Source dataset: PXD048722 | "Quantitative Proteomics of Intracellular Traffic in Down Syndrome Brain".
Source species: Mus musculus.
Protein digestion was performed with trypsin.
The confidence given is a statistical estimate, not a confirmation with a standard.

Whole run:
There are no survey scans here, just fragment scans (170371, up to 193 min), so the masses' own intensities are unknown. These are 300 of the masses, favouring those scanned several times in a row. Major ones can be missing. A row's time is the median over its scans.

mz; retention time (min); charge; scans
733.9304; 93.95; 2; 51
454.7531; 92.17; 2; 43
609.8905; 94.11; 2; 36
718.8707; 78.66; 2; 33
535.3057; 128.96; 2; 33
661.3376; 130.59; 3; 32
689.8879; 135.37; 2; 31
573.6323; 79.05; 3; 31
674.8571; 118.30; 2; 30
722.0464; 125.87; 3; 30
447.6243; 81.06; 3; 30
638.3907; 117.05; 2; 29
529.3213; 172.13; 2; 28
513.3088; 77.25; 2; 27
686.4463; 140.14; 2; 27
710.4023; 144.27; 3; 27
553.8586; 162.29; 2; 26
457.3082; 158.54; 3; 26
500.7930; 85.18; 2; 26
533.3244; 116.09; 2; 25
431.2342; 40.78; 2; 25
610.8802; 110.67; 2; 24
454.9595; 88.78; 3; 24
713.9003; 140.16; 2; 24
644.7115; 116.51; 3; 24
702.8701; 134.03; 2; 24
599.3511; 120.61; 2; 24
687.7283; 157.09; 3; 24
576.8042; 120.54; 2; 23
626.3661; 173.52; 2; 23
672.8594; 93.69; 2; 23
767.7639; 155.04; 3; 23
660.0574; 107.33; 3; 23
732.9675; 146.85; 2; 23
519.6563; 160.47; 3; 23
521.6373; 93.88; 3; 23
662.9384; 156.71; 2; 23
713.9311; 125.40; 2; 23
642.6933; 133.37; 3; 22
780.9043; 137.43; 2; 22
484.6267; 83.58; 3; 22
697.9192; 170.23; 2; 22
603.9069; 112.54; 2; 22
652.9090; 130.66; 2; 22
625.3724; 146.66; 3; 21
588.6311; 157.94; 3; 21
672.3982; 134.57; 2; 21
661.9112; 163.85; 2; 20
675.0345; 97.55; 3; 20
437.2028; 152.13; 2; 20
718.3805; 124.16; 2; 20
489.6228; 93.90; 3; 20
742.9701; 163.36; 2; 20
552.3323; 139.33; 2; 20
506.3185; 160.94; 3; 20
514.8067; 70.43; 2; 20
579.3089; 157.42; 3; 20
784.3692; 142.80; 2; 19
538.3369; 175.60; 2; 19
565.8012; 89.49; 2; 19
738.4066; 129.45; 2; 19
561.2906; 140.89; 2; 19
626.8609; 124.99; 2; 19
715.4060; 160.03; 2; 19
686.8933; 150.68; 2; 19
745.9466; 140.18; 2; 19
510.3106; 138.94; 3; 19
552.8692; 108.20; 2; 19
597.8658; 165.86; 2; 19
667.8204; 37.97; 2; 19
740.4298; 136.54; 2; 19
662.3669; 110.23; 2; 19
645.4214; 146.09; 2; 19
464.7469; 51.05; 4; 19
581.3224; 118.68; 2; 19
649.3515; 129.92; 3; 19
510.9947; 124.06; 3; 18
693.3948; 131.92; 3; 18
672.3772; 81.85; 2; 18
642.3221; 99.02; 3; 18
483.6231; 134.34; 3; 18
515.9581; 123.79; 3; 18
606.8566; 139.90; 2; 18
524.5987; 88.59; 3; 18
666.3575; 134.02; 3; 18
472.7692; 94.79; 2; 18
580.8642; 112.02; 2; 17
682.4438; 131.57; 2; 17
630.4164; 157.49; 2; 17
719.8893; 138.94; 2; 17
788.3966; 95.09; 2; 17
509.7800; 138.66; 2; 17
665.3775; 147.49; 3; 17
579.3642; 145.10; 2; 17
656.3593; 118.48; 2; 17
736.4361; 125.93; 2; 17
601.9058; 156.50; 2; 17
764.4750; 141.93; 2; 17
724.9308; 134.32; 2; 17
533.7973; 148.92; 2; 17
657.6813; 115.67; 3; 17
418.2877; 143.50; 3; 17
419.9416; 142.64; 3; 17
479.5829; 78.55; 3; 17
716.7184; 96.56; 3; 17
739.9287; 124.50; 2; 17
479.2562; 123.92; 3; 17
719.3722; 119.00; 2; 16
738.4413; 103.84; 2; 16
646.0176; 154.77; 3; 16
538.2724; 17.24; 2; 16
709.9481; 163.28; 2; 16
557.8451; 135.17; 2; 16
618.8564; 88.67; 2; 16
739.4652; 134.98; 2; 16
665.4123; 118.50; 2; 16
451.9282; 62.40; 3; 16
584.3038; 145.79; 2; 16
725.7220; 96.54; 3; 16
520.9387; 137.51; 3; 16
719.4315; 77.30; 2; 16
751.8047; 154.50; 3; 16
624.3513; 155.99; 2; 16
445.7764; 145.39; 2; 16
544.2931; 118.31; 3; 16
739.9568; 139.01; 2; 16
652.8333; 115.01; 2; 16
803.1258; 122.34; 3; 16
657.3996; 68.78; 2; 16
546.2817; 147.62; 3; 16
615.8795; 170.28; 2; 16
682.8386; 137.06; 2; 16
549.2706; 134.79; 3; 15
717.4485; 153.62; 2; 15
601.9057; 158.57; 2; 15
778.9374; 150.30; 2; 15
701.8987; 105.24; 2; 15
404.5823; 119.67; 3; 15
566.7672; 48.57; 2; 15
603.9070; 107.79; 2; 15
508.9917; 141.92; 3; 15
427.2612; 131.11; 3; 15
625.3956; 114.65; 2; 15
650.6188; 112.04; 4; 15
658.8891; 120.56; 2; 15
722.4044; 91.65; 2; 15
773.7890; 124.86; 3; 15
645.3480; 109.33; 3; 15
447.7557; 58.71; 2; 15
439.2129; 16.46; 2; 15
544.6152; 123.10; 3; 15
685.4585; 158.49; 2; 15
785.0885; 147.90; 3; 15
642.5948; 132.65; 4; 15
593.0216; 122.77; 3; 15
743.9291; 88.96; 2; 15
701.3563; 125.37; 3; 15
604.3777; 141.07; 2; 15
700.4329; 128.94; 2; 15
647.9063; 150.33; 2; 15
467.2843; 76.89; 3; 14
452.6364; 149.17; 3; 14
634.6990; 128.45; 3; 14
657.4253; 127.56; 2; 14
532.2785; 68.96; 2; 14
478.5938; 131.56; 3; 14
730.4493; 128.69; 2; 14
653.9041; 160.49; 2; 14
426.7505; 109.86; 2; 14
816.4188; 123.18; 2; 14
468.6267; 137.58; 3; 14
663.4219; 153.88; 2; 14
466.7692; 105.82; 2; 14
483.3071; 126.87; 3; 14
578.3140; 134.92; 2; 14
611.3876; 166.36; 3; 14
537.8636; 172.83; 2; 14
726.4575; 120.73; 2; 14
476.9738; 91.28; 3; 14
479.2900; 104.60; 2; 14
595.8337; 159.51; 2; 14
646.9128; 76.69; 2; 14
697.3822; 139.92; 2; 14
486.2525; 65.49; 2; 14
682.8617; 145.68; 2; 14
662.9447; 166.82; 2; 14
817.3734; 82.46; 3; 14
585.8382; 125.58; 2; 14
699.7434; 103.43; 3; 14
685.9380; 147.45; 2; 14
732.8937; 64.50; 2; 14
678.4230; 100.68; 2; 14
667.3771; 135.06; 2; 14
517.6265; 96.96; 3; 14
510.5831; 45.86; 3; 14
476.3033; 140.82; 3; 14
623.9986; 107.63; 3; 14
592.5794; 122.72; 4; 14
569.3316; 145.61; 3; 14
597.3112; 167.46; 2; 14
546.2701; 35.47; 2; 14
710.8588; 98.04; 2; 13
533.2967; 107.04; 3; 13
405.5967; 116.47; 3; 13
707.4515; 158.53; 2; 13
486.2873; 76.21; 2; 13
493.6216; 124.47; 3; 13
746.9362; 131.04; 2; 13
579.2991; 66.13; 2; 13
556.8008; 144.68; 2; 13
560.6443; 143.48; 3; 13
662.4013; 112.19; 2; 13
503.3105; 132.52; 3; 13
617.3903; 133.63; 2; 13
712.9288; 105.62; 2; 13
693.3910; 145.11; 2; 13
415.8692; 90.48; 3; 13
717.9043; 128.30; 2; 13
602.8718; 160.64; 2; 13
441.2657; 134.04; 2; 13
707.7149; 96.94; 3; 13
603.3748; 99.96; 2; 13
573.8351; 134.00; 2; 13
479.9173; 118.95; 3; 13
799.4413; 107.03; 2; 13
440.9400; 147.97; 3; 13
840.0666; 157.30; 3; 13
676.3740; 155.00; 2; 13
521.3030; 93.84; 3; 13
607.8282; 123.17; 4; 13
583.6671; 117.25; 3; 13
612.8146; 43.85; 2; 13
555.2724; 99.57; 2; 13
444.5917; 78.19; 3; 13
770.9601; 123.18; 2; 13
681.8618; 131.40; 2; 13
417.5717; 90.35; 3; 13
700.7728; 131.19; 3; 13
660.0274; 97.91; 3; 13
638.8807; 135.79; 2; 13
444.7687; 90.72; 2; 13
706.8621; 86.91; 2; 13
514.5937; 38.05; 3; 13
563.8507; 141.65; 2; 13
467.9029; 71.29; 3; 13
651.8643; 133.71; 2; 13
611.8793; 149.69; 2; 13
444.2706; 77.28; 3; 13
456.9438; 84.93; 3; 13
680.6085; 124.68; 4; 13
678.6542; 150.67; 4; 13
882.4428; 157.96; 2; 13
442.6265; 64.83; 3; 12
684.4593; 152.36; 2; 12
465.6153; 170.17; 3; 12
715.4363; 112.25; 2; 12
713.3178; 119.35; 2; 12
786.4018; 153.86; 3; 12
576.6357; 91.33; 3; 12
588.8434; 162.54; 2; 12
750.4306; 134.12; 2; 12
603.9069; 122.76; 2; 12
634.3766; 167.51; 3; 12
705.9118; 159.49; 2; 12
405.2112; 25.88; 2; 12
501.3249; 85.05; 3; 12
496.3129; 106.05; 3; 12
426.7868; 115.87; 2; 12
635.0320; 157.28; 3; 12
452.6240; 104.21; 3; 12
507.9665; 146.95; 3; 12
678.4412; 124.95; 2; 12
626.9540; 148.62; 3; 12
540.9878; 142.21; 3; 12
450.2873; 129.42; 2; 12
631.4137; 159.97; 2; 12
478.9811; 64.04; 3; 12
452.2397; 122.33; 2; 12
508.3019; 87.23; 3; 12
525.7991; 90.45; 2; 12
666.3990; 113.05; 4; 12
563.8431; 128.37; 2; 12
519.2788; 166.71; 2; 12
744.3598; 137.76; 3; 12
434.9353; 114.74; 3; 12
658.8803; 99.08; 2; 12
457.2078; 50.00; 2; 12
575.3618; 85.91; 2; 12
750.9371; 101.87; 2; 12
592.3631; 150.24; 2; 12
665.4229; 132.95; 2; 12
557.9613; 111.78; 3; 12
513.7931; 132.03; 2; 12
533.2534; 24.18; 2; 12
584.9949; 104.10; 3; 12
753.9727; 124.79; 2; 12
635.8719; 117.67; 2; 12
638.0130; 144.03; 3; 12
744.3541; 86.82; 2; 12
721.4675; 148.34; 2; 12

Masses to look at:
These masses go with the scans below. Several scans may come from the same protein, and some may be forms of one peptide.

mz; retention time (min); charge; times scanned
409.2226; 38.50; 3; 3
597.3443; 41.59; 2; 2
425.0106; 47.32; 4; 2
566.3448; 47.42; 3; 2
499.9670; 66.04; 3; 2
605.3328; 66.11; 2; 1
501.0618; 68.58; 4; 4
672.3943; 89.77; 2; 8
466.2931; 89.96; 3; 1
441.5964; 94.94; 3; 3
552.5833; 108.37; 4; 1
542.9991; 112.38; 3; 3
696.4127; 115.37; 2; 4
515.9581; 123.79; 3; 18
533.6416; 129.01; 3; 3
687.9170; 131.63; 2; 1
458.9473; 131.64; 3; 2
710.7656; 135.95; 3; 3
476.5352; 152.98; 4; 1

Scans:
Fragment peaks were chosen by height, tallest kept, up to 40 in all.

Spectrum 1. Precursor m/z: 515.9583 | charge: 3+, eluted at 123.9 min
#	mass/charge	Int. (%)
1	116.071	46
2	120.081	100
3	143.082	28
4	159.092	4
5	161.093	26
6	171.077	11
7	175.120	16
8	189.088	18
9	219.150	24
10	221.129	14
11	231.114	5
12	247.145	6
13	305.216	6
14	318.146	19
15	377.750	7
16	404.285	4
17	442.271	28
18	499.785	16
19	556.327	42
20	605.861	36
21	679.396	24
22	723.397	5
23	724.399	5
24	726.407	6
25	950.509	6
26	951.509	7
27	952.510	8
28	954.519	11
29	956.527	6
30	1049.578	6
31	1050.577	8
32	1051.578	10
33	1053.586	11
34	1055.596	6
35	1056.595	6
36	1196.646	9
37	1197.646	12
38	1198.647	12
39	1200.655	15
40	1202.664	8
Assigned peaks: -
Peptide matches: no confident match

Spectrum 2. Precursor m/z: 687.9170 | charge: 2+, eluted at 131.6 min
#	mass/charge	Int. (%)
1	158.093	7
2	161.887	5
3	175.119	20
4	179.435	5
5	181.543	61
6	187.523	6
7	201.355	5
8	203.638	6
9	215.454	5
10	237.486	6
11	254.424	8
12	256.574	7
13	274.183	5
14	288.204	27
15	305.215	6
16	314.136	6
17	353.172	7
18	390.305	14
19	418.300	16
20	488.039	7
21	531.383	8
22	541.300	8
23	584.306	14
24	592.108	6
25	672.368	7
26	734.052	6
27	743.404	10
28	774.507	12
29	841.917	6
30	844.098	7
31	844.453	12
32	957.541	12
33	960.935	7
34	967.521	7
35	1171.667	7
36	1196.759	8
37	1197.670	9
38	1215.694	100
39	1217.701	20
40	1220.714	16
Assigned peaks:
- 158.093: y(1)-NH3
- 175.119: y(1)
- 288.204: y(2)
- 305.215: whole tag
- 314.136: PSE internal
- 390.305: a(1)
- 418.300: b(1)
- 531.383: b(2)
- 584.306: y(5)-NH3
- 672.368: y(6)
- 743.404: y(7)
- 774.507: b(5)
- 844.453: y(8)
- 957.541: y(9)
Peptide matches:
#1 (tmtpro)-LLTAAPSELR [99%]
Protein: RIKEN cDNA 2410002F23 gene (2410002F23Rik, Q3TE80)

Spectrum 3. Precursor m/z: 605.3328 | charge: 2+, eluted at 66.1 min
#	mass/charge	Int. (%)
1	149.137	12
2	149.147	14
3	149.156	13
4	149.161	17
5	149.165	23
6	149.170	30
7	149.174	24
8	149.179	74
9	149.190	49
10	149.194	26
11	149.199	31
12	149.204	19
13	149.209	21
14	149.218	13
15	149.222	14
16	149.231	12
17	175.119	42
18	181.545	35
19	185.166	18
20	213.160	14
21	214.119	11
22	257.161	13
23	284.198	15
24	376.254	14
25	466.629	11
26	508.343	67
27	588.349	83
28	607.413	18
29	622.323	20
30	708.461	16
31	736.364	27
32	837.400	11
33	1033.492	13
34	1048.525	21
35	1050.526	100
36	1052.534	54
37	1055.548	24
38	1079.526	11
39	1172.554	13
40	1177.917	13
Assigned peaks:
- 175.119: y(1)
- 257.161: y(2)-NH3
- 376.254: b(1)
- 588.349: y(5)
- 622.323: b(3)
- 736.364: b(4)
Peptide matches:
#1 (tmtpro)-AMDNVTVR [90%]
Protein: Opioid binding protein/cell adhesion molecule-like (Opcml, G5E8G3)

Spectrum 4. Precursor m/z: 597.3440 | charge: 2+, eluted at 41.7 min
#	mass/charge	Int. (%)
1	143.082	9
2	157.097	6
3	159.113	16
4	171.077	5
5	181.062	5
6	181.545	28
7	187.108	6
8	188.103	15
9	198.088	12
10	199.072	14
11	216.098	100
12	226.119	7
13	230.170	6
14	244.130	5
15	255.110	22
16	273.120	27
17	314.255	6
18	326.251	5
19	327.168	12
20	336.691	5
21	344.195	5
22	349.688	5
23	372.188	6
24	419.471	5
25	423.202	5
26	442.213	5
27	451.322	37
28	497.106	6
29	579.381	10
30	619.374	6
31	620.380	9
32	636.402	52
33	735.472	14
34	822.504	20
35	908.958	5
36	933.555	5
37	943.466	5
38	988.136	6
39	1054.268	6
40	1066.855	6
Assigned peaks:
- 157.097: GV internal
- 159.113: VS-CO internal
- 187.108: VS internal
- 188.103: a(2)
- 198.088: b(2)-H2O
- 199.072: b(2)-NH3
- 216.098: b(2)
- 226.119: GVS-H2O internal
- 244.130: GVS internal
- 255.110: b(3)-H2O
- 273.120: b(3)
- 344.195: a(4)
- 372.188: b(4)
- 451.322: y(1)
- 579.381: y(2)
- 619.374: y(3)-NH3
- 636.402: y(3)
- 735.472: y(4)
- 822.504: y(5)
Peptide matches:
#1 NTGVSVGQK(tmtpro) [99%]
Protein: Opioid binding protein/cell adhesion molecule-like (Opcml, G5E8G3)

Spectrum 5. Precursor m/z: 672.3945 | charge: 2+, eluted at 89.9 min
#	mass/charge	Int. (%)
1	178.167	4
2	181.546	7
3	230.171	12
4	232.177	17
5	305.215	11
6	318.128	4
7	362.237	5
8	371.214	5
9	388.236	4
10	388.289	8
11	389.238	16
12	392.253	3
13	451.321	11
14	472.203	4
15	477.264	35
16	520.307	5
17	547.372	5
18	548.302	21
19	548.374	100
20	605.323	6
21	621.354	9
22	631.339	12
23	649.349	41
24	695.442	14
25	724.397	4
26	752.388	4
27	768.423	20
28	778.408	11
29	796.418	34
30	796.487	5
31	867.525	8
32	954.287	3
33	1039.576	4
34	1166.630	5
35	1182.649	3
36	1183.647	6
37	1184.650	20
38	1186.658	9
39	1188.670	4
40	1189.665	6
Assigned peaks:
- 305.215: whole tag
- 362.237: b(1)
- 451.321: y(1)
- 477.264: b(2)
- 520.307: a(3)
- 548.302: b(3)
- 548.374: y(2)
- 621.354: a(4)
- 631.339: b(4)-H2O
- 649.349: b(4)
- 695.442: y(3)
- 768.423: a(5)
- 778.408: b(5)-H2O
- 796.418: b(5)
- 796.487: y(4)
- 867.525: y(5)
Peptide matches:
#1 (tmtpro)-GDATFPK(tmtpro) [99%]
Protein: Opioid binding protein/cell adhesion molecule-like (Opcml, G5E8G3)

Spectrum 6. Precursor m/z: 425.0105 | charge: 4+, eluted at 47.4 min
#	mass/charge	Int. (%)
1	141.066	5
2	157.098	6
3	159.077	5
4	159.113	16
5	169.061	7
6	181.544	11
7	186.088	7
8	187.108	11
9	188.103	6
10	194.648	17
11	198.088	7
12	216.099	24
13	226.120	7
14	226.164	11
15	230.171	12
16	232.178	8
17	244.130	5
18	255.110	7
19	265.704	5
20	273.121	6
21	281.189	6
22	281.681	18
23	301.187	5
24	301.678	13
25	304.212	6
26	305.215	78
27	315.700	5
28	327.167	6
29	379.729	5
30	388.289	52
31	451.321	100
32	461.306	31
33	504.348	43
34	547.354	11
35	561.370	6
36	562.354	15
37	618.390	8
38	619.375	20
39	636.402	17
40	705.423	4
Assigned peaks:
- 226.120: GVS-H2O internal
- 226.164: y(1) 2+
- 244.130: GVS internal
- 255.110: NTG-H2O internal
- 273.121: NTG internal
- 281.681: y(2)-NH3 2+
- 301.187: b(3)-NH3 2+
- 305.215: whole tag
- 379.729: b(5)-H2O 2+
- 451.321: y(1)
- 504.348: b(2)
- 561.370: y(2)-H2O
- 562.354: y(2)-NH3
- 618.390: b(3)
- 619.375: y(3)-NH3
- 636.402: y(3)
- 705.423: K(tmtpro)NTG internal
Peptide matches:
#1 AK(tmtpro)NTGVSVGQK(tmtpro) [55%]
Protein: Opioid binding protein/cell adhesion molecule-like (Opcml, G5E8G3), if the peptide is right

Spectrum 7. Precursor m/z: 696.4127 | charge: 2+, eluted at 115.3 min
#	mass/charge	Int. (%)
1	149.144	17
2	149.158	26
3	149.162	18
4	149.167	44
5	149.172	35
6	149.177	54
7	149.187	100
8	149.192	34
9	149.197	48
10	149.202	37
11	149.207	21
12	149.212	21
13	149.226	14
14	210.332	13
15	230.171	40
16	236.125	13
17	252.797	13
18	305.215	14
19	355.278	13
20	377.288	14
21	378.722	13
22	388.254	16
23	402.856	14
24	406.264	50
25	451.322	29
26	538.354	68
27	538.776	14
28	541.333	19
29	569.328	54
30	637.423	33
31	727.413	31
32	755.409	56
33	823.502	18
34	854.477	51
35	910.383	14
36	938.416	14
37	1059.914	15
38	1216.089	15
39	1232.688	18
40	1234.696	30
Assigned peaks: -
Peptide matches: unknown

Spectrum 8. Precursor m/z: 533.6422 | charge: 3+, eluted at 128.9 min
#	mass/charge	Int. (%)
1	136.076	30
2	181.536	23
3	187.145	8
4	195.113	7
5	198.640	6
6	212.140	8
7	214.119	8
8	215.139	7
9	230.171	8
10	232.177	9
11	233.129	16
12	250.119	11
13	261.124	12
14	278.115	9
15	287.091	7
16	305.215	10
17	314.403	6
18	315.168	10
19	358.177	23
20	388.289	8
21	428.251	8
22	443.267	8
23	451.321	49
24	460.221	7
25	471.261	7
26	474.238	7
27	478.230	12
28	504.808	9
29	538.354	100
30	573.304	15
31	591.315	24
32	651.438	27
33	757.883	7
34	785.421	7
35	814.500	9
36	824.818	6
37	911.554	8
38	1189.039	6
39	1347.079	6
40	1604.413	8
Assigned peaks:
- 136.076: immonium Y
- 187.145: a(2)
- 195.113: PP internal
- 214.119: VN internal
- 215.139: b(2)
- 233.129: YP-CO internal
- 250.119: NY-CO internal
- 261.124: YP internal
- 278.115: NY internal
- 305.215: whole tag
- 315.168: TVN internal
- 358.177: YPP internal
- 428.251: b(4)
- 451.321: y(1)
- 471.261: PPYI internal
- 474.238: VNYP internal
- 478.230: TVNY internal
- 504.808: y(6) 2+
- 538.354: y(2)
- 573.304: b(5)-H2O
- 591.315: b(5)
- 651.438: y(3)
- 785.421: b(7)
- 814.500: y(4)
- 911.554: y(5)
Peptide matches:
#1 ITVNYPPYISK(tmtpro) [99%]
Protein: Opioid binding protein/cell adhesion molecule-like (Opcml, G5E8G3)

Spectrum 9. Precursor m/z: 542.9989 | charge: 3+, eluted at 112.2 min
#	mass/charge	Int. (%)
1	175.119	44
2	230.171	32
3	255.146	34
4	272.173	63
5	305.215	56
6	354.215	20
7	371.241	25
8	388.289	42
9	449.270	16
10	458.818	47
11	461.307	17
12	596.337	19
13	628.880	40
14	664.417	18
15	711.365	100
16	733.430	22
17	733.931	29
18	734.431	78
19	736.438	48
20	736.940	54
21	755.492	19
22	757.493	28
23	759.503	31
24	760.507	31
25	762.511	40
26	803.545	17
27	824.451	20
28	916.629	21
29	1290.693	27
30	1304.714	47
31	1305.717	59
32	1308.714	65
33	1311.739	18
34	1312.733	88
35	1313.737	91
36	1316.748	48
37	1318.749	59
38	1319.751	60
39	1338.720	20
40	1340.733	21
Assigned peaks:
- 175.119: y(1)
- 255.146: y(2)-NH3
- 272.173: y(2)
- 305.215: whole tag
- 354.215: y(3)-NH3
- 371.241: y(3)
- 449.270: b(2)
- 458.818: y(5) 2+
- 596.337: b(3)
- 628.880: b(6) 2+
- 711.365: b(4)
- 803.545: y(4)
- 824.451: b(5)
- 916.629: y(5)
Peptide matches:
#1 (tmtpro)-SGFDIK(tmtpro)VPR [99%]
Protein: Cytoplasmic FMR1-interacting protein 1 (Cyfip1, Q7TMB8)

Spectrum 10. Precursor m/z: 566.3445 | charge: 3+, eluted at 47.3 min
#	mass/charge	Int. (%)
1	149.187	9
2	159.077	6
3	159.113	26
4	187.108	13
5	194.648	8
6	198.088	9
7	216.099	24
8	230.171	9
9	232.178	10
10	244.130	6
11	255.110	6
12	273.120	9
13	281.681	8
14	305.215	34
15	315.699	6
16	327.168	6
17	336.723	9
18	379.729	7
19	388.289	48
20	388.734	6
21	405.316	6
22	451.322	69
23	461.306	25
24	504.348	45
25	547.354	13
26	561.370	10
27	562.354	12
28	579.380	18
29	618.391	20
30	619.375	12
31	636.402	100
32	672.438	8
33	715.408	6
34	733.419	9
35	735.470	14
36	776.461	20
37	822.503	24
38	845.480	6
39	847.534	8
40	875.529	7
Against scan 4, the neutral mass is about 503.34 Da heavier. Shared peaks include that scan's y(1), y(2), y(3), y(4) and y(5). Moved by the same mass: scan 4's b(3) to 776.461 (b(5) here), b(4) to 875.529 (b(6) here).
Assigned peaks:
- 159.077: TG internal
- 159.113: VS-CO internal
- 187.108: VS internal
- 198.088: NT-H2O internal
- 216.099: NT internal
- 244.130: GVS internal
- 255.110: NTG-H2O internal
- 273.120: NTG internal
- 281.681: y(2)-NH3 2+
- 305.215: whole tag
- 379.729: b(5)-H2O 2+
- 388.734: b(5) 2+
- 451.322: y(1)
- 504.348: b(2)
- 547.354: K(tmtpro)N internal
- 561.370: y(2)-H2O
- 562.354: y(2)-NH3
- 579.380: y(2)
- 618.391: b(3)
- 619.375: y(3)-NH3
- 636.402: y(3)
- 735.470: y(4)
- 776.461: b(5)
- 822.503: y(5)
- 847.534: a(6)
- 875.529: b(6)
Peptide matches:
#1 AK(tmtpro)NTGVSVGQK(tmtpro) [99%]
Protein: Opioid binding protein/cell adhesion molecule-like (Opcml, G5E8G3)

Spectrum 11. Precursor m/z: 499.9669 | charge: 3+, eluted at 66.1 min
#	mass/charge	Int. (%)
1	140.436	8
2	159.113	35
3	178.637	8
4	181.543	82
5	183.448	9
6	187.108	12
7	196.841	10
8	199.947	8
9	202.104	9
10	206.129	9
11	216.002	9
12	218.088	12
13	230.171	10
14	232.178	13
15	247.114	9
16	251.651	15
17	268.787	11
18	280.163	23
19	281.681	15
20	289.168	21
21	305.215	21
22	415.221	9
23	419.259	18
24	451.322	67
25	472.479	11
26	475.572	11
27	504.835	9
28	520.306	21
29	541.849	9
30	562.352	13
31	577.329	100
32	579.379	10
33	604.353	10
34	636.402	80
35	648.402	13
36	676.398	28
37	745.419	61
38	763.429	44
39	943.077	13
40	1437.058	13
Relative to scan 4, the neutral mass is about 304.21 Da heavier. Shared peaks include that scan's y(1), y(2) and y(3). Shifted by that mass: that scan's b(2) to 520.306, b(3) to 577.329, b(4) to 676.398.
Assigned peaks:
- 159.113: VS-CO internal
- 187.108: VS internal
- 281.681: y(2)-NH3 2+
- 305.215: whole tag
- 419.259: b(1)
- 451.322: y(1)
- 520.306: b(2)
- 562.352: y(2)-NH3
- 577.329: b(3)
- 579.379: y(2)
- 636.402: y(3)
- 648.402: a(4)
- 676.398: b(4)
- 745.419: b(5)-H2O
- 763.429: b(5)
Peptide matches:
#1 (tmtpro)-NTGVSVGQK(tmtpro) [99%]
Protein: Opioid binding protein/cell adhesion molecule-like (Opcml, G5E8G3)

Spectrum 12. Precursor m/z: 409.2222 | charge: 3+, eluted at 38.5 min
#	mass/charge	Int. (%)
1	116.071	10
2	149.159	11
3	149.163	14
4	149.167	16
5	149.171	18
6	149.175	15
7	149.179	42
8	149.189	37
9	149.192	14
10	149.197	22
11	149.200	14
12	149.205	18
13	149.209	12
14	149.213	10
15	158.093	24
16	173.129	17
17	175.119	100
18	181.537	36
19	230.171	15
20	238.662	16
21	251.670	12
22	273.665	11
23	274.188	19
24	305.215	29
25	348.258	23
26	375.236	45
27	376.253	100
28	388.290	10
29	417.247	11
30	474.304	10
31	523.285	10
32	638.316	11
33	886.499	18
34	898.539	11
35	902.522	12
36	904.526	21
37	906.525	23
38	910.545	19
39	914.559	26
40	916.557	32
Compared with scan 3, the neutral mass is about 15.99 Da heavier. Shared peaks include that scan's b(1) and y(1). Moved by the same mass: scan 3's b(3) to 638.316.
Assigned peaks:
- 158.093: y(1)-NH3
- 175.119: y(1)
- 274.188: y(2)
- 305.215: whole tag
- 348.258: a(1)
- 375.236: y(3)
- 376.253: b(1)
- 474.304: y(4)
- 523.285: b(2)
- 638.316: b(3)
Peptide matches:
#1 (tmtpro)-AM(ox)DNVTVR [99%]
Protein: Opioid binding protein/cell adhesion molecule-like (Opcml, G5E8G3)

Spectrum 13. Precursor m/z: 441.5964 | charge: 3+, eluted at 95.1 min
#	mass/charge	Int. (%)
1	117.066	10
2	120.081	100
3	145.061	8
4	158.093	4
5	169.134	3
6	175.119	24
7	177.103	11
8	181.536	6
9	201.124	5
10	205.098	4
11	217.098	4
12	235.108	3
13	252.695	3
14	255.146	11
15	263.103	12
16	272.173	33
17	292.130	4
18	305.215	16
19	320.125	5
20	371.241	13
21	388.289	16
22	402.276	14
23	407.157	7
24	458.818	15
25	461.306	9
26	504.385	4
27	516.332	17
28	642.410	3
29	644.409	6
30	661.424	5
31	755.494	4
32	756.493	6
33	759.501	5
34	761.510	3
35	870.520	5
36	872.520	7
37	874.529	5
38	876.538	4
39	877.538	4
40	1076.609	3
Relative to scan 9, this peptide measures about 304.21 Da lighter. Shared peaks include that scan's y(1), y(2), y(3) and y(5) 2+. Moved by the same mass: that scan's b(2) to 145.061, b(3) to 292.130, b(4) to 407.157.
Assigned peaks:
- 117.066: a(2)
- 120.081: immonium F
- 145.061: b(2)
- 158.093: y(1)-NH3
- 175.119: y(1)
- 177.103: GF-CO internal
- 205.098: GF internal
- 235.108: FD-CO internal
- 255.146: y(2)-NH3
- 263.103: FD internal
- 272.173: y(2)
- 292.130: b(3)
- 305.215: whole tag
- 320.125: GFD internal
- 371.241: y(3)
- 402.276: y(4) 2+
- 407.157: b(4)
- 458.818: y(5) 2+
- 516.332: y(6) 2+
- 661.424: DIK(tmtpro) internal
Peptide matches:
#1 SGFDIK(tmtpro)VPR [99%]
Protein: Cytoplasmic FMR1-interacting protein 1 (Cyfip1, Q7TMB8)

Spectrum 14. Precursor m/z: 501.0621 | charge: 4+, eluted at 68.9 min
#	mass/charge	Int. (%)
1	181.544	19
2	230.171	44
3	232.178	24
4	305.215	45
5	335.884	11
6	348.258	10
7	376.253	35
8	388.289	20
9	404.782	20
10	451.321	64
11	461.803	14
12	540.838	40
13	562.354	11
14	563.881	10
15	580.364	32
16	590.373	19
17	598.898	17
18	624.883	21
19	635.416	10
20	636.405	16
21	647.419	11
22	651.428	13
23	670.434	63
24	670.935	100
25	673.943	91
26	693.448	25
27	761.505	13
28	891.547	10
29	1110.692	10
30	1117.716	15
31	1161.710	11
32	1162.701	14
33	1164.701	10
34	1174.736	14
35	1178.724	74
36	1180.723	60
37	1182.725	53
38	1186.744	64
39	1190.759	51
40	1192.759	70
Against scan 10, this peptide measures about 304.21 Da heavier. Shared peaks include scan 10's y(1) and y(3). Moved by the same mass, divided by the ion's charge: scan 10's b(5) 2+ to 540.838.
Assigned peaks:
- 305.215: whole tag
- 348.258: a(1)
- 376.253: b(1)
- 404.782: b(2) 2+
- 451.321: y(1)
- 461.803: b(3) 2+
- 540.838: b(5) 2+
- 562.354: y(2)-NH3
- 590.373: b(6) 2+
- 624.883: b(7)-H2O 2+
- 636.405: y(3)
Peptide matches:
#1 (tmtpro)-AK(tmtpro)NTGVSVGQK(tmtpro) [99%]
Protein: Opioid binding protein/cell adhesion molecule-like (Opcml, G5E8G3)

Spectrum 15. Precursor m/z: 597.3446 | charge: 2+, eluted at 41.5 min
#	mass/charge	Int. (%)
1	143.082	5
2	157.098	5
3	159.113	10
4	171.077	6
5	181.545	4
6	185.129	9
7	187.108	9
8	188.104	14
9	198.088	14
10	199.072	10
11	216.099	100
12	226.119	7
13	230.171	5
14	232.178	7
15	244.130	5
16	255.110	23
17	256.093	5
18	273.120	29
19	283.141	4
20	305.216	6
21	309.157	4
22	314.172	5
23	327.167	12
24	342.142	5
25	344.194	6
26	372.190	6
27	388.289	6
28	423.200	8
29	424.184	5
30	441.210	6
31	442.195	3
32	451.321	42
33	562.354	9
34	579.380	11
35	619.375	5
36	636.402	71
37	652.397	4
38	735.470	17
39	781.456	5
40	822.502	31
The same precursor as scan 4 and at about the same time. Recurring here: scan 4's b(2), b(3), b(4), y(1), y(2), y(3), y(4) and y(5).
Assigned peaks:
- 157.098: GV internal
- 159.113: VS-CO internal
- 187.108: VS internal
- 188.104: a(2)
- 198.088: b(2)-H2O
- 199.072: b(2)-NH3
- 216.099: b(2)
- 226.119: GVS-H2O internal
- 244.130: GVS internal
- 255.110: b(3)-H2O
- 256.093: b(3)-NH3
- 273.120: b(3)
- 305.216: whole tag
- 344.194: a(4)
- 372.190: b(4)
- 441.210: b(5)-H2O
- 442.195: b(5)-NH3
- 451.321: y(1)
- 562.354: y(2)-NH3
- 579.380: y(2)
- 619.375: y(3)-NH3
- 636.402: y(3)
- 735.470: y(4)
- 822.502: y(5)
Peptide matches:
#1 NTGVSVGQK(tmtpro) [99%]
Protein: Opioid binding protein/cell adhesion molecule-like (Opcml, G5E8G3)

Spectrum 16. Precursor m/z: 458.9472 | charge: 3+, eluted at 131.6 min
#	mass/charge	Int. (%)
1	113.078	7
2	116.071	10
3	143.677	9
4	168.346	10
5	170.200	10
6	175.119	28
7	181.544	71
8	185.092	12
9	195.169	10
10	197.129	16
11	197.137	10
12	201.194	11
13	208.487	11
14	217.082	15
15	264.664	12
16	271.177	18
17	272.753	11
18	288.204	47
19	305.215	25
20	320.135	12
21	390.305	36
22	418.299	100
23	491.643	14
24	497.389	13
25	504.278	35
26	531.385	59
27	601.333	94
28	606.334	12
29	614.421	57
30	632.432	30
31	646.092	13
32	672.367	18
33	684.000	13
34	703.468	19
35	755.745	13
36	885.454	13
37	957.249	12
Same neutral mass as scan 2, in a different charge state and at about the same time. The peaks in common include scan 2's b(1), b(2), y(1), y(2) and y(6).
Assigned peaks:
- 175.119: y(1)
- 185.092: PS internal
- 217.082: SE internal
- 271.177: y(2)-NH3
- 288.204: y(2)
- 305.215: whole tag
- 390.305: a(1)
- 418.299: b(1)
- 504.278: y(4)
- 531.385: b(2)
- 601.333: y(5)
- 614.421: b(3)-H2O
- 632.432: b(3)
- 672.367: y(6)
- 703.468: b(4)
Peptide matches:
#1 (tmtpro)-LLTAAPSELR [99%]
Protein: RIKEN cDNA 2410002F23 gene (2410002F23Rik, Q3TE80)

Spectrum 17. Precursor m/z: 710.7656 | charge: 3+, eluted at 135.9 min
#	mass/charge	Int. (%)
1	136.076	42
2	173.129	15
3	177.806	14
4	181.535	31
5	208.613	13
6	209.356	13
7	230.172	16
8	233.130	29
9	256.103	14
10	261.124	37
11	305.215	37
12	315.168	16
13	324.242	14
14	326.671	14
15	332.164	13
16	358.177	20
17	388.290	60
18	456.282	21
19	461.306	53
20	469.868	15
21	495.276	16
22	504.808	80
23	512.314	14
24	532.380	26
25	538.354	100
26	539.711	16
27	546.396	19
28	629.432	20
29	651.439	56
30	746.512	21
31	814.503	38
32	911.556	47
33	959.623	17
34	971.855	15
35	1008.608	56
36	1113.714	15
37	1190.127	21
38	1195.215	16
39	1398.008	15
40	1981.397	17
Relative to scan 8, this peptide measures about 531.37 Da heavier. The peaks in common include that scan's y(2), y(3), y(4), y(5) and y(6) 2+. Moved by the same mass: that scan's b(2) to 746.512 (b(4) here), b(4) to 959.623 (b(6) here).
Assigned peaks:
- 136.076: immonium Y
- 233.130: YP-CO internal
- 261.124: YP internal
- 305.215: whole tag
- 315.168: TVN internal
- 358.177: YPP internal
- 456.282: y(5) 2+
- 504.808: y(6) 2+
- 532.380: b(2)
- 538.354: y(2)
- 546.396: K(tmtpro)I internal
- 651.439: y(3)
- 746.512: b(4)
- 814.503: y(4)
- 911.556: y(5)
- 959.623: b(6)
- 1008.608: y(6)
Peptide matches:
#1 VK(tmtpro)ITVNYPPYISK(tmtpro) [99%]
Protein: Opioid binding protein/cell adhesion molecule-like (Opcml, G5E8G3)

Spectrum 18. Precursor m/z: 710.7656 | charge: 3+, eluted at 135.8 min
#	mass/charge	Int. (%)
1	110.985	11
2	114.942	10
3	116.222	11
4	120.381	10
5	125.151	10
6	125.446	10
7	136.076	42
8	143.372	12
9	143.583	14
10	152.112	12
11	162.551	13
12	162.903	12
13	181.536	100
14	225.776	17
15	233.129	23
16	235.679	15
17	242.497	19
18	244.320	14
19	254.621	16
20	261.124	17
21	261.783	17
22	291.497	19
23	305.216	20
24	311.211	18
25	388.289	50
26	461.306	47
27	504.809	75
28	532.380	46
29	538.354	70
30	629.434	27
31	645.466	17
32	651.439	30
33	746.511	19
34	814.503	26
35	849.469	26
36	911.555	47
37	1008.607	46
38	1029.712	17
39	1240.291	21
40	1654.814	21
Same precursor as scan 17 and at about the same time. The peaks in common include scan 17's b(2), b(4), y(2), y(3), y(4), y(5), y(6) and y(6) 2+.
Assigned peaks:
- 136.076: immonium Y
- 305.216: whole tag
- 504.809: y(6) 2+
- 532.380: b(2)
- 538.354: y(2)
- 645.466: b(3)
- 651.439: y(3)
- 746.511: b(4)
- 814.503: y(4)
- 911.555: y(5)
- 1008.607: y(6)
Peptide matches:
#1 VK(tmtpro)ITVNYPPYISK(tmtpro) [99%]
Protein: Opioid binding protein/cell adhesion molecule-like (Opcml, G5E8G3)

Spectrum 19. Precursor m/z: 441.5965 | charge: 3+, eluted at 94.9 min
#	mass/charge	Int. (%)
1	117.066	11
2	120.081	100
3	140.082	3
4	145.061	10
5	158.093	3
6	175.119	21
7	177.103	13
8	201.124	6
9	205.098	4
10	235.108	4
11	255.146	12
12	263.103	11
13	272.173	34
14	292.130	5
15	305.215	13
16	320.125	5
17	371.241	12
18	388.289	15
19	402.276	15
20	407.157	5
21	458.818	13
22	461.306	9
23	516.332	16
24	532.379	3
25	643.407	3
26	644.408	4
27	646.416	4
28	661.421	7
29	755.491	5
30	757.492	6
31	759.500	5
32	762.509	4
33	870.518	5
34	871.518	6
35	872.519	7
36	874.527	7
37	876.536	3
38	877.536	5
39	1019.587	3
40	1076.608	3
Same precursor as scan 13 and at about the same time. The peaks in common include that scan's b(3), b(4), y(1), y(2), y(3), y(4) 2+, y(5) 2+ and y(6) 2+.
Assigned peaks:
- 117.066: a(2)
- 120.081: immonium F
- 145.061: b(2)
- 158.093: y(1)-NH3
- 175.119: y(1)
- 177.103: GF-CO internal
- 205.098: GF internal
- 235.108: FD-CO internal
- 255.146: y(2)-NH3
- 263.103: FD internal
- 272.173: y(2)
- 292.130: b(3)
- 305.215: whole tag
- 320.125: GFD internal
- 371.241: y(3)
- 402.276: y(4) 2+
- 407.157: b(4)
- 458.818: y(5) 2+
- 516.332: y(6) 2+
- 532.379: K(tmtpro)V internal
- 661.421: DIK(tmtpro) internal
Peptide matches:
#1 SGFDIK(tmtpro)VPR [99%]
Protein: Cytoplasmic FMR1-interacting protein 1 (Cyfip1, Q7TMB8)

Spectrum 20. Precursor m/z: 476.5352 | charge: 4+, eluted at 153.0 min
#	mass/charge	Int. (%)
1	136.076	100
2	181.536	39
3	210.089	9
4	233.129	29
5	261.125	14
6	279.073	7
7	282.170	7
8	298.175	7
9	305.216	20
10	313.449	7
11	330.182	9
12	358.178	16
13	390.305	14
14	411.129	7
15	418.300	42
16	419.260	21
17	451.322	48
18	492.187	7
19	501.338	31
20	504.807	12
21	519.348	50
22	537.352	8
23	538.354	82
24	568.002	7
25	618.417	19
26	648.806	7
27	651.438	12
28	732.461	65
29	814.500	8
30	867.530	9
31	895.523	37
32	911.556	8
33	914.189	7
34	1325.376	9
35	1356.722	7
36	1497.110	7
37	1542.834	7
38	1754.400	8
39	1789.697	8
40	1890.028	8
Relative to scan 8, the neutral mass is about 304.21 Da heavier. The peaks in common include that scan's y(1), y(2), y(3), y(4), y(5) and y(6) 2+. Shifted by that mass: that scan's b(2) to 519.348, b(4) to 732.461, b(5) to 895.523.
Assigned peaks:
- 136.076: immonium Y
- 233.129: YP-CO internal
- 261.125: YP internal
- 305.216: whole tag
- 358.178: YPP internal
- 390.305: a(1)
- 418.300: b(1)
- 451.322: y(1)
- 501.338: b(2)-H2O
- 504.807: y(6) 2+
- 519.348: b(2)
- 538.354: y(2)
- 618.417: b(3)
- 651.438: y(3)
- 732.461: b(4)
- 814.500: y(4)
- 867.530: a(5)
- 895.523: b(5)
- 911.556: y(5)
Peptide matches:
#1 (tmtpro)-ITVNYPPYISK(tmtpro) [99%]
Protein: Opioid binding protein/cell adhesion molecule-like (Opcml, G5E8G3)

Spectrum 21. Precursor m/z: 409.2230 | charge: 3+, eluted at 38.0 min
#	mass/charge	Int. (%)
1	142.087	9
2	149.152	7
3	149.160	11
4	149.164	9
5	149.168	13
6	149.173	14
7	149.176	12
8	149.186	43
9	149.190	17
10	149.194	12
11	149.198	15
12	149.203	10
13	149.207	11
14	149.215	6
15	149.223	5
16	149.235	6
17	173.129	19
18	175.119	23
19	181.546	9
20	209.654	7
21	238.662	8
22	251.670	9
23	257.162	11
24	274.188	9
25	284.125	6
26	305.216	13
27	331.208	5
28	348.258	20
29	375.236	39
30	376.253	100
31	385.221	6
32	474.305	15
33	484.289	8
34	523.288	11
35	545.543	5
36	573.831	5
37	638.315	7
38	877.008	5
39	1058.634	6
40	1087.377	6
Same precursor as scan 12 and at about the same time. Recurring here: that scan's b(1), b(2), b(3), y(1), y(2), y(3) and y(4).
Assigned peaks:
- 175.119: y(1)
- 257.162: y(2)-NH3
- 274.188: y(2)
- 305.216: whole tag
- 348.258: a(1)
- 375.236: y(3)
- 376.253: b(1)
- 474.305: y(4)
- 523.288: b(2)
- 638.315: b(3)
Peptide matches:
#1 (tmtpro)-AM(ox)DNVTVR [99%]
Protein: Opioid binding protein/cell adhesion molecule-like (Opcml, G5E8G3)

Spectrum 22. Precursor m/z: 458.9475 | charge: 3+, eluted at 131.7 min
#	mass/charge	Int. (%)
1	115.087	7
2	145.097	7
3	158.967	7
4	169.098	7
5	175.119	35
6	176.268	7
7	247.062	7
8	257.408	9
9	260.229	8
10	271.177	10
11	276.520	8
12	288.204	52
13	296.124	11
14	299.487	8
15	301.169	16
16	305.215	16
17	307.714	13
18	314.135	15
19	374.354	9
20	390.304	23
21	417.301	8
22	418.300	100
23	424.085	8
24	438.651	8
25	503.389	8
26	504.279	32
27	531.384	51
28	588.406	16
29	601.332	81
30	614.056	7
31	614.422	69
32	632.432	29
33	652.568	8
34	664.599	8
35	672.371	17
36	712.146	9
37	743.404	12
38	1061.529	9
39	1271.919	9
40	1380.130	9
The same precursor as scan 16 and at about the same time. Shared peaks include that scan's b(1), b(2), b(3), y(1), y(2), y(4), y(5) and y(6).
Assigned peaks:
- 169.098: AP internal
- 175.119: y(1)
- 271.177: y(2)-NH3
- 288.204: y(2)
- 296.124: PSE-H2O internal
- 301.169: y(5) 2+
- 305.215: whole tag
- 314.135: PSE internal
- 390.304: a(1)
- 418.300: b(1)
- 503.389: a(2)
- 504.279: y(4)
- 531.384: b(2)
- 601.332: y(5)
- 614.422: b(3)-H2O
- 632.432: b(3)
- 672.371: y(6)
- 743.404: y(7)
Peptide matches:
#1 (tmtpro)-LLTAAPSELR [99%]
Protein: RIKEN cDNA 2410002F23 gene (2410002F23Rik, Q3TE80)

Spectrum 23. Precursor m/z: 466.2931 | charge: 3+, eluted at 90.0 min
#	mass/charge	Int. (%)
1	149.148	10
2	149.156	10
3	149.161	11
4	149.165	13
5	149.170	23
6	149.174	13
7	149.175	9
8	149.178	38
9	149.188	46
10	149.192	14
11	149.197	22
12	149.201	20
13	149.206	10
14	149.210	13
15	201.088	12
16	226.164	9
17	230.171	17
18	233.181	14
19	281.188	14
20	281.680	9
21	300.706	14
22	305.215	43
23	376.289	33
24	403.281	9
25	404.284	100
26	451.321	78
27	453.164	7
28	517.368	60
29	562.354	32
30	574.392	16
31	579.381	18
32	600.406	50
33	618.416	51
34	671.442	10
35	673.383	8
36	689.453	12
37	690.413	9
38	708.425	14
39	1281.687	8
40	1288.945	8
Assigned peaks:
- 201.088: AE internal
- 226.164: y(1) 2+
- 281.680: y(2)-NH3 2+
- 305.215: whole tag
- 376.289: a(1)
- 404.284: b(1)
- 451.321: y(1)
- 517.368: b(2)
- 562.354: y(2)-NH3
- 579.381: y(2)
- 600.406: b(3)-H2O
- 618.416: b(3)
- 671.442: b(4)-H2O
- 689.453: b(4)
- 690.413: y(3)-H2O
- 708.425: y(3)
Peptide matches:
#1 (tmtpro)-VLTAEQK(tmtpro) [99%]
Protein: Uridine-cytidine kinase 1 (Uck1, P52623)

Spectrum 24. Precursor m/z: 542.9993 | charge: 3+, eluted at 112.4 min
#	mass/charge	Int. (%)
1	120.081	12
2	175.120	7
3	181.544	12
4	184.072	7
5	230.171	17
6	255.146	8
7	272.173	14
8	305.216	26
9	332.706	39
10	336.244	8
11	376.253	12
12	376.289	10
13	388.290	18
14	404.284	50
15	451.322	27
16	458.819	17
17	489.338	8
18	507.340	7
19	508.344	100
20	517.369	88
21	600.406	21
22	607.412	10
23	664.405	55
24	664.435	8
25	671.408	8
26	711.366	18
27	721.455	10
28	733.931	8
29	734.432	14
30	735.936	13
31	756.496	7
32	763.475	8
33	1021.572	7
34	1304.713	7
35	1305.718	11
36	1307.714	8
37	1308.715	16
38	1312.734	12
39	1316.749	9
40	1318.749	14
The same precursor as scan 9 and at about the same time. Recurring here: that scan's b(4), y(1), y(2) and y(5) 2+.
Assigned peaks:
- 120.081: immonium F
- 175.120: y(1)
- 255.146: y(2)-NH3
- 272.173: y(2)
- 305.216: whole tag
- 458.819: y(5) 2+
- 711.366: b(4)
Peptide matches:
#1 (tmtpro)-SGFDIK(tmtpro)VPR [90%]
Protein: Cytoplasmic FMR1-interacting protein 1 (Cyfip1, Q7TMB8)
Looks chimeric with: (tmtpro)-VIM(ox)VGSGGVGK(tmtpro) (3+), giving y(1) 451.322, y(2) 508.344, b(2) 517.369, y(3) 607.412, b(3) 664.405, y(4) 664.435, y(5) 721.455, b(4) 763.475, b(8) 1021.572

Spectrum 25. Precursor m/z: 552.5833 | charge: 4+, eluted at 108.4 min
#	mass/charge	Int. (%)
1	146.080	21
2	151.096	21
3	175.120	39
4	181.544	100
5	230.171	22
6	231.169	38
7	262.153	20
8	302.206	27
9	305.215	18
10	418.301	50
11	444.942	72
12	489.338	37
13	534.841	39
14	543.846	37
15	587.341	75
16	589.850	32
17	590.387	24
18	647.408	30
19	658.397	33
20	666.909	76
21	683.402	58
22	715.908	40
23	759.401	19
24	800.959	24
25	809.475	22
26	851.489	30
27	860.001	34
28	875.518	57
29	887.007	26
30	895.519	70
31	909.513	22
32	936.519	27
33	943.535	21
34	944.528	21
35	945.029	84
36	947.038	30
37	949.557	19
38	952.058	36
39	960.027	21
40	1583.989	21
Assigned peaks:
- 175.120: y(1)
- 305.215: whole tag
- 418.301: b(1)
- 444.942: y(9) 3+
- 489.338: b(2)
- 590.387: b(3)
- 647.408: b(4)
- 658.397: y(9)-NH3 2+
- 666.909: y(9) 2+
- 715.908: y(10)-NH3 2+
- 800.959: y(12)-NH3 2+
- 809.475: y(12) 2+
- 851.489: y(13)-NH3 2+
- 860.001: y(13) 2+
- 875.518: b(6)
- 887.007: y(14)-NH3 2+
- 895.519: y(14) 2+
Peptide matches:
#1 (tmtpro)-LATGLDGVRIENK(tmtpro)GR [90%]
Protein: Opioid binding protein/cell adhesion molecule-like (Opcml, G5E8G3)

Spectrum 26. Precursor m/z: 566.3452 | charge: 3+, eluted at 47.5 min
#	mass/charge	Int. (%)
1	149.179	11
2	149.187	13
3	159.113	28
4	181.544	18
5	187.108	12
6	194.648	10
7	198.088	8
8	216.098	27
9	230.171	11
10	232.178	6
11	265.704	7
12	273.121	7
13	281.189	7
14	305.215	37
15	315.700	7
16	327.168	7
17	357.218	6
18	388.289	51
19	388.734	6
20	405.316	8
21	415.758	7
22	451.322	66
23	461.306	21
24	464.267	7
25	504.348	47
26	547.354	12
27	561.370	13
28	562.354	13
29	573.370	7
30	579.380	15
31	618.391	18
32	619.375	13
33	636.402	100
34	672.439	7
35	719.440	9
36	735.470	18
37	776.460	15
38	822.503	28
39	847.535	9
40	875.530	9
Same precursor as scan 10 and at about the same time. Shared peaks include that scan's b(5), b(5) 2+, b(6), y(1), y(2), y(3), y(4) and y(5).
Assigned peaks:
- 159.113: VS-CO internal
- 187.108: VS internal
- 198.088: NT-H2O internal
- 216.098: NT internal
- 273.121: NTG internal
- 305.215: whole tag
- 388.734: b(5) 2+
- 451.322: y(1)
- 504.348: b(2)
- 547.354: K(tmtpro)N internal
- 561.370: y(2)-H2O
- 562.354: y(2)-NH3
- 579.380: y(2)
- 618.391: b(3)
- 619.375: y(3)-NH3
- 636.402: y(3)
- 719.440: b(4)
- 735.470: y(4)
- 776.460: b(5)
- 822.503: y(5)
- 847.535: a(6)
- 875.530: b(6)
Peptide matches:
#1 AK(tmtpro)NTGVSVGQK(tmtpro) [99%]
Protein: Opioid binding protein/cell adhesion molecule-like (Opcml, G5E8G3)

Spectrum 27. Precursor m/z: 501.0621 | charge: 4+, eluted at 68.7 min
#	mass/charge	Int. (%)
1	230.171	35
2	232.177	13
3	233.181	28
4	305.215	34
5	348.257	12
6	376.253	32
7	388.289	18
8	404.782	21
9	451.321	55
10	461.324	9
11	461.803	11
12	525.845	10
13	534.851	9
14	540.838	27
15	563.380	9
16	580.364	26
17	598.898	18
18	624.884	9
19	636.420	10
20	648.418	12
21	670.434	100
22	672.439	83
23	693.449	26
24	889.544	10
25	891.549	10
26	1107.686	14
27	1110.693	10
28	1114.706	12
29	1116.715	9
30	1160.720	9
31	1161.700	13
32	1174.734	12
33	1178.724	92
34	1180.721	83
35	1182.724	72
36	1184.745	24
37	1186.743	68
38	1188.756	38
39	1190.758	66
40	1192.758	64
Same precursor as scan 14 and at about the same time. The peaks in common include scan 14's b(1), b(2) 2+, b(3) 2+, b(5) 2+ and y(1).
Assigned peaks:
- 305.215: whole tag
- 348.257: a(1)
- 376.253: b(1)
- 404.782: b(2) 2+
- 451.321: y(1)
- 461.803: b(3) 2+
- 540.838: b(5) 2+
- 624.884: b(7)-H2O 2+
Peptide matches:
#1 (tmtpro)-AK(tmtpro)NTGVSVGQK(tmtpro) [90%]
Protein: Opioid binding protein/cell adhesion molecule-like (Opcml, G5E8G3)

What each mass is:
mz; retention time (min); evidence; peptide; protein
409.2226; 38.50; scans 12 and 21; (tmtpro)-AM(ox)DNVTVR; Opcml
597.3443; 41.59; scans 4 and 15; NTGVSVGQK(tmtpro); Opcml
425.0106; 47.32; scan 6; AK(tmtpro)NTGVSVGQK(tmtpro) (uncertain); Opcml, if the peptide is right
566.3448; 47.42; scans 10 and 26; AK(tmtpro)NTGVSVGQK(tmtpro); Opcml
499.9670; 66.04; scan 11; (tmtpro)-NTGVSVGQK(tmtpro); Opcml
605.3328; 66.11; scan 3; (tmtpro)-AMDNVTVR; Opcml
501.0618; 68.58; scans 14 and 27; (tmtpro)-AK(tmtpro)NTGVSVGQK(tmtpro); Opcml
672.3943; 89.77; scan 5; (tmtpro)-GDATFPK(tmtpro); Opcml
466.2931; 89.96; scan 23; (tmtpro)-VLTAEQK(tmtpro); Uck1
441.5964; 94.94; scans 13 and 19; SGFDIK(tmtpro)VPR; Cyfip1
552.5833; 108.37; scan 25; (tmtpro)-LATGLDGVRIENK(tmtpro)GR; Opcml
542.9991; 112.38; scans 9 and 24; (tmtpro)-SGFDIK(tmtpro)VPR; Cyfip1
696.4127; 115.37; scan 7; no label; -
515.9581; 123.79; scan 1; no label; -
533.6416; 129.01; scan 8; ITVNYPPYISK(tmtpro); Opcml
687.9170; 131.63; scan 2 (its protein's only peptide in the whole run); (tmtpro)-LLTAAPSELR; RIKEN cDNA 2410002F23 gene (Q3TE80) (rests on one peptide)
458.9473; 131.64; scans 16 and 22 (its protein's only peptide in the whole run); (tmtpro)-LLTAAPSELR; RIKEN cDNA 2410002F23 gene (Q3TE80) (rests on one peptide)
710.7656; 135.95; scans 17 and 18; VK(tmtpro)ITVNYPPYISK(tmtpro); Opcml
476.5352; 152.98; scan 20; (tmtpro)-ITVNYPPYISK(tmtpro); Opcml

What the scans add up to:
- Scans 3, 4, 5, 8, 10, 11, 12, 14, 15, 17, 18, 20, 21, 25, 26 and 27: 7 peptides of Opioid binding protein/cell adhesion molecule-like (Opcml, G5E8G3). These scans cover residues 34-48, 216-239 and 263-277 of its 345 residues. Scan 6 may belong here too.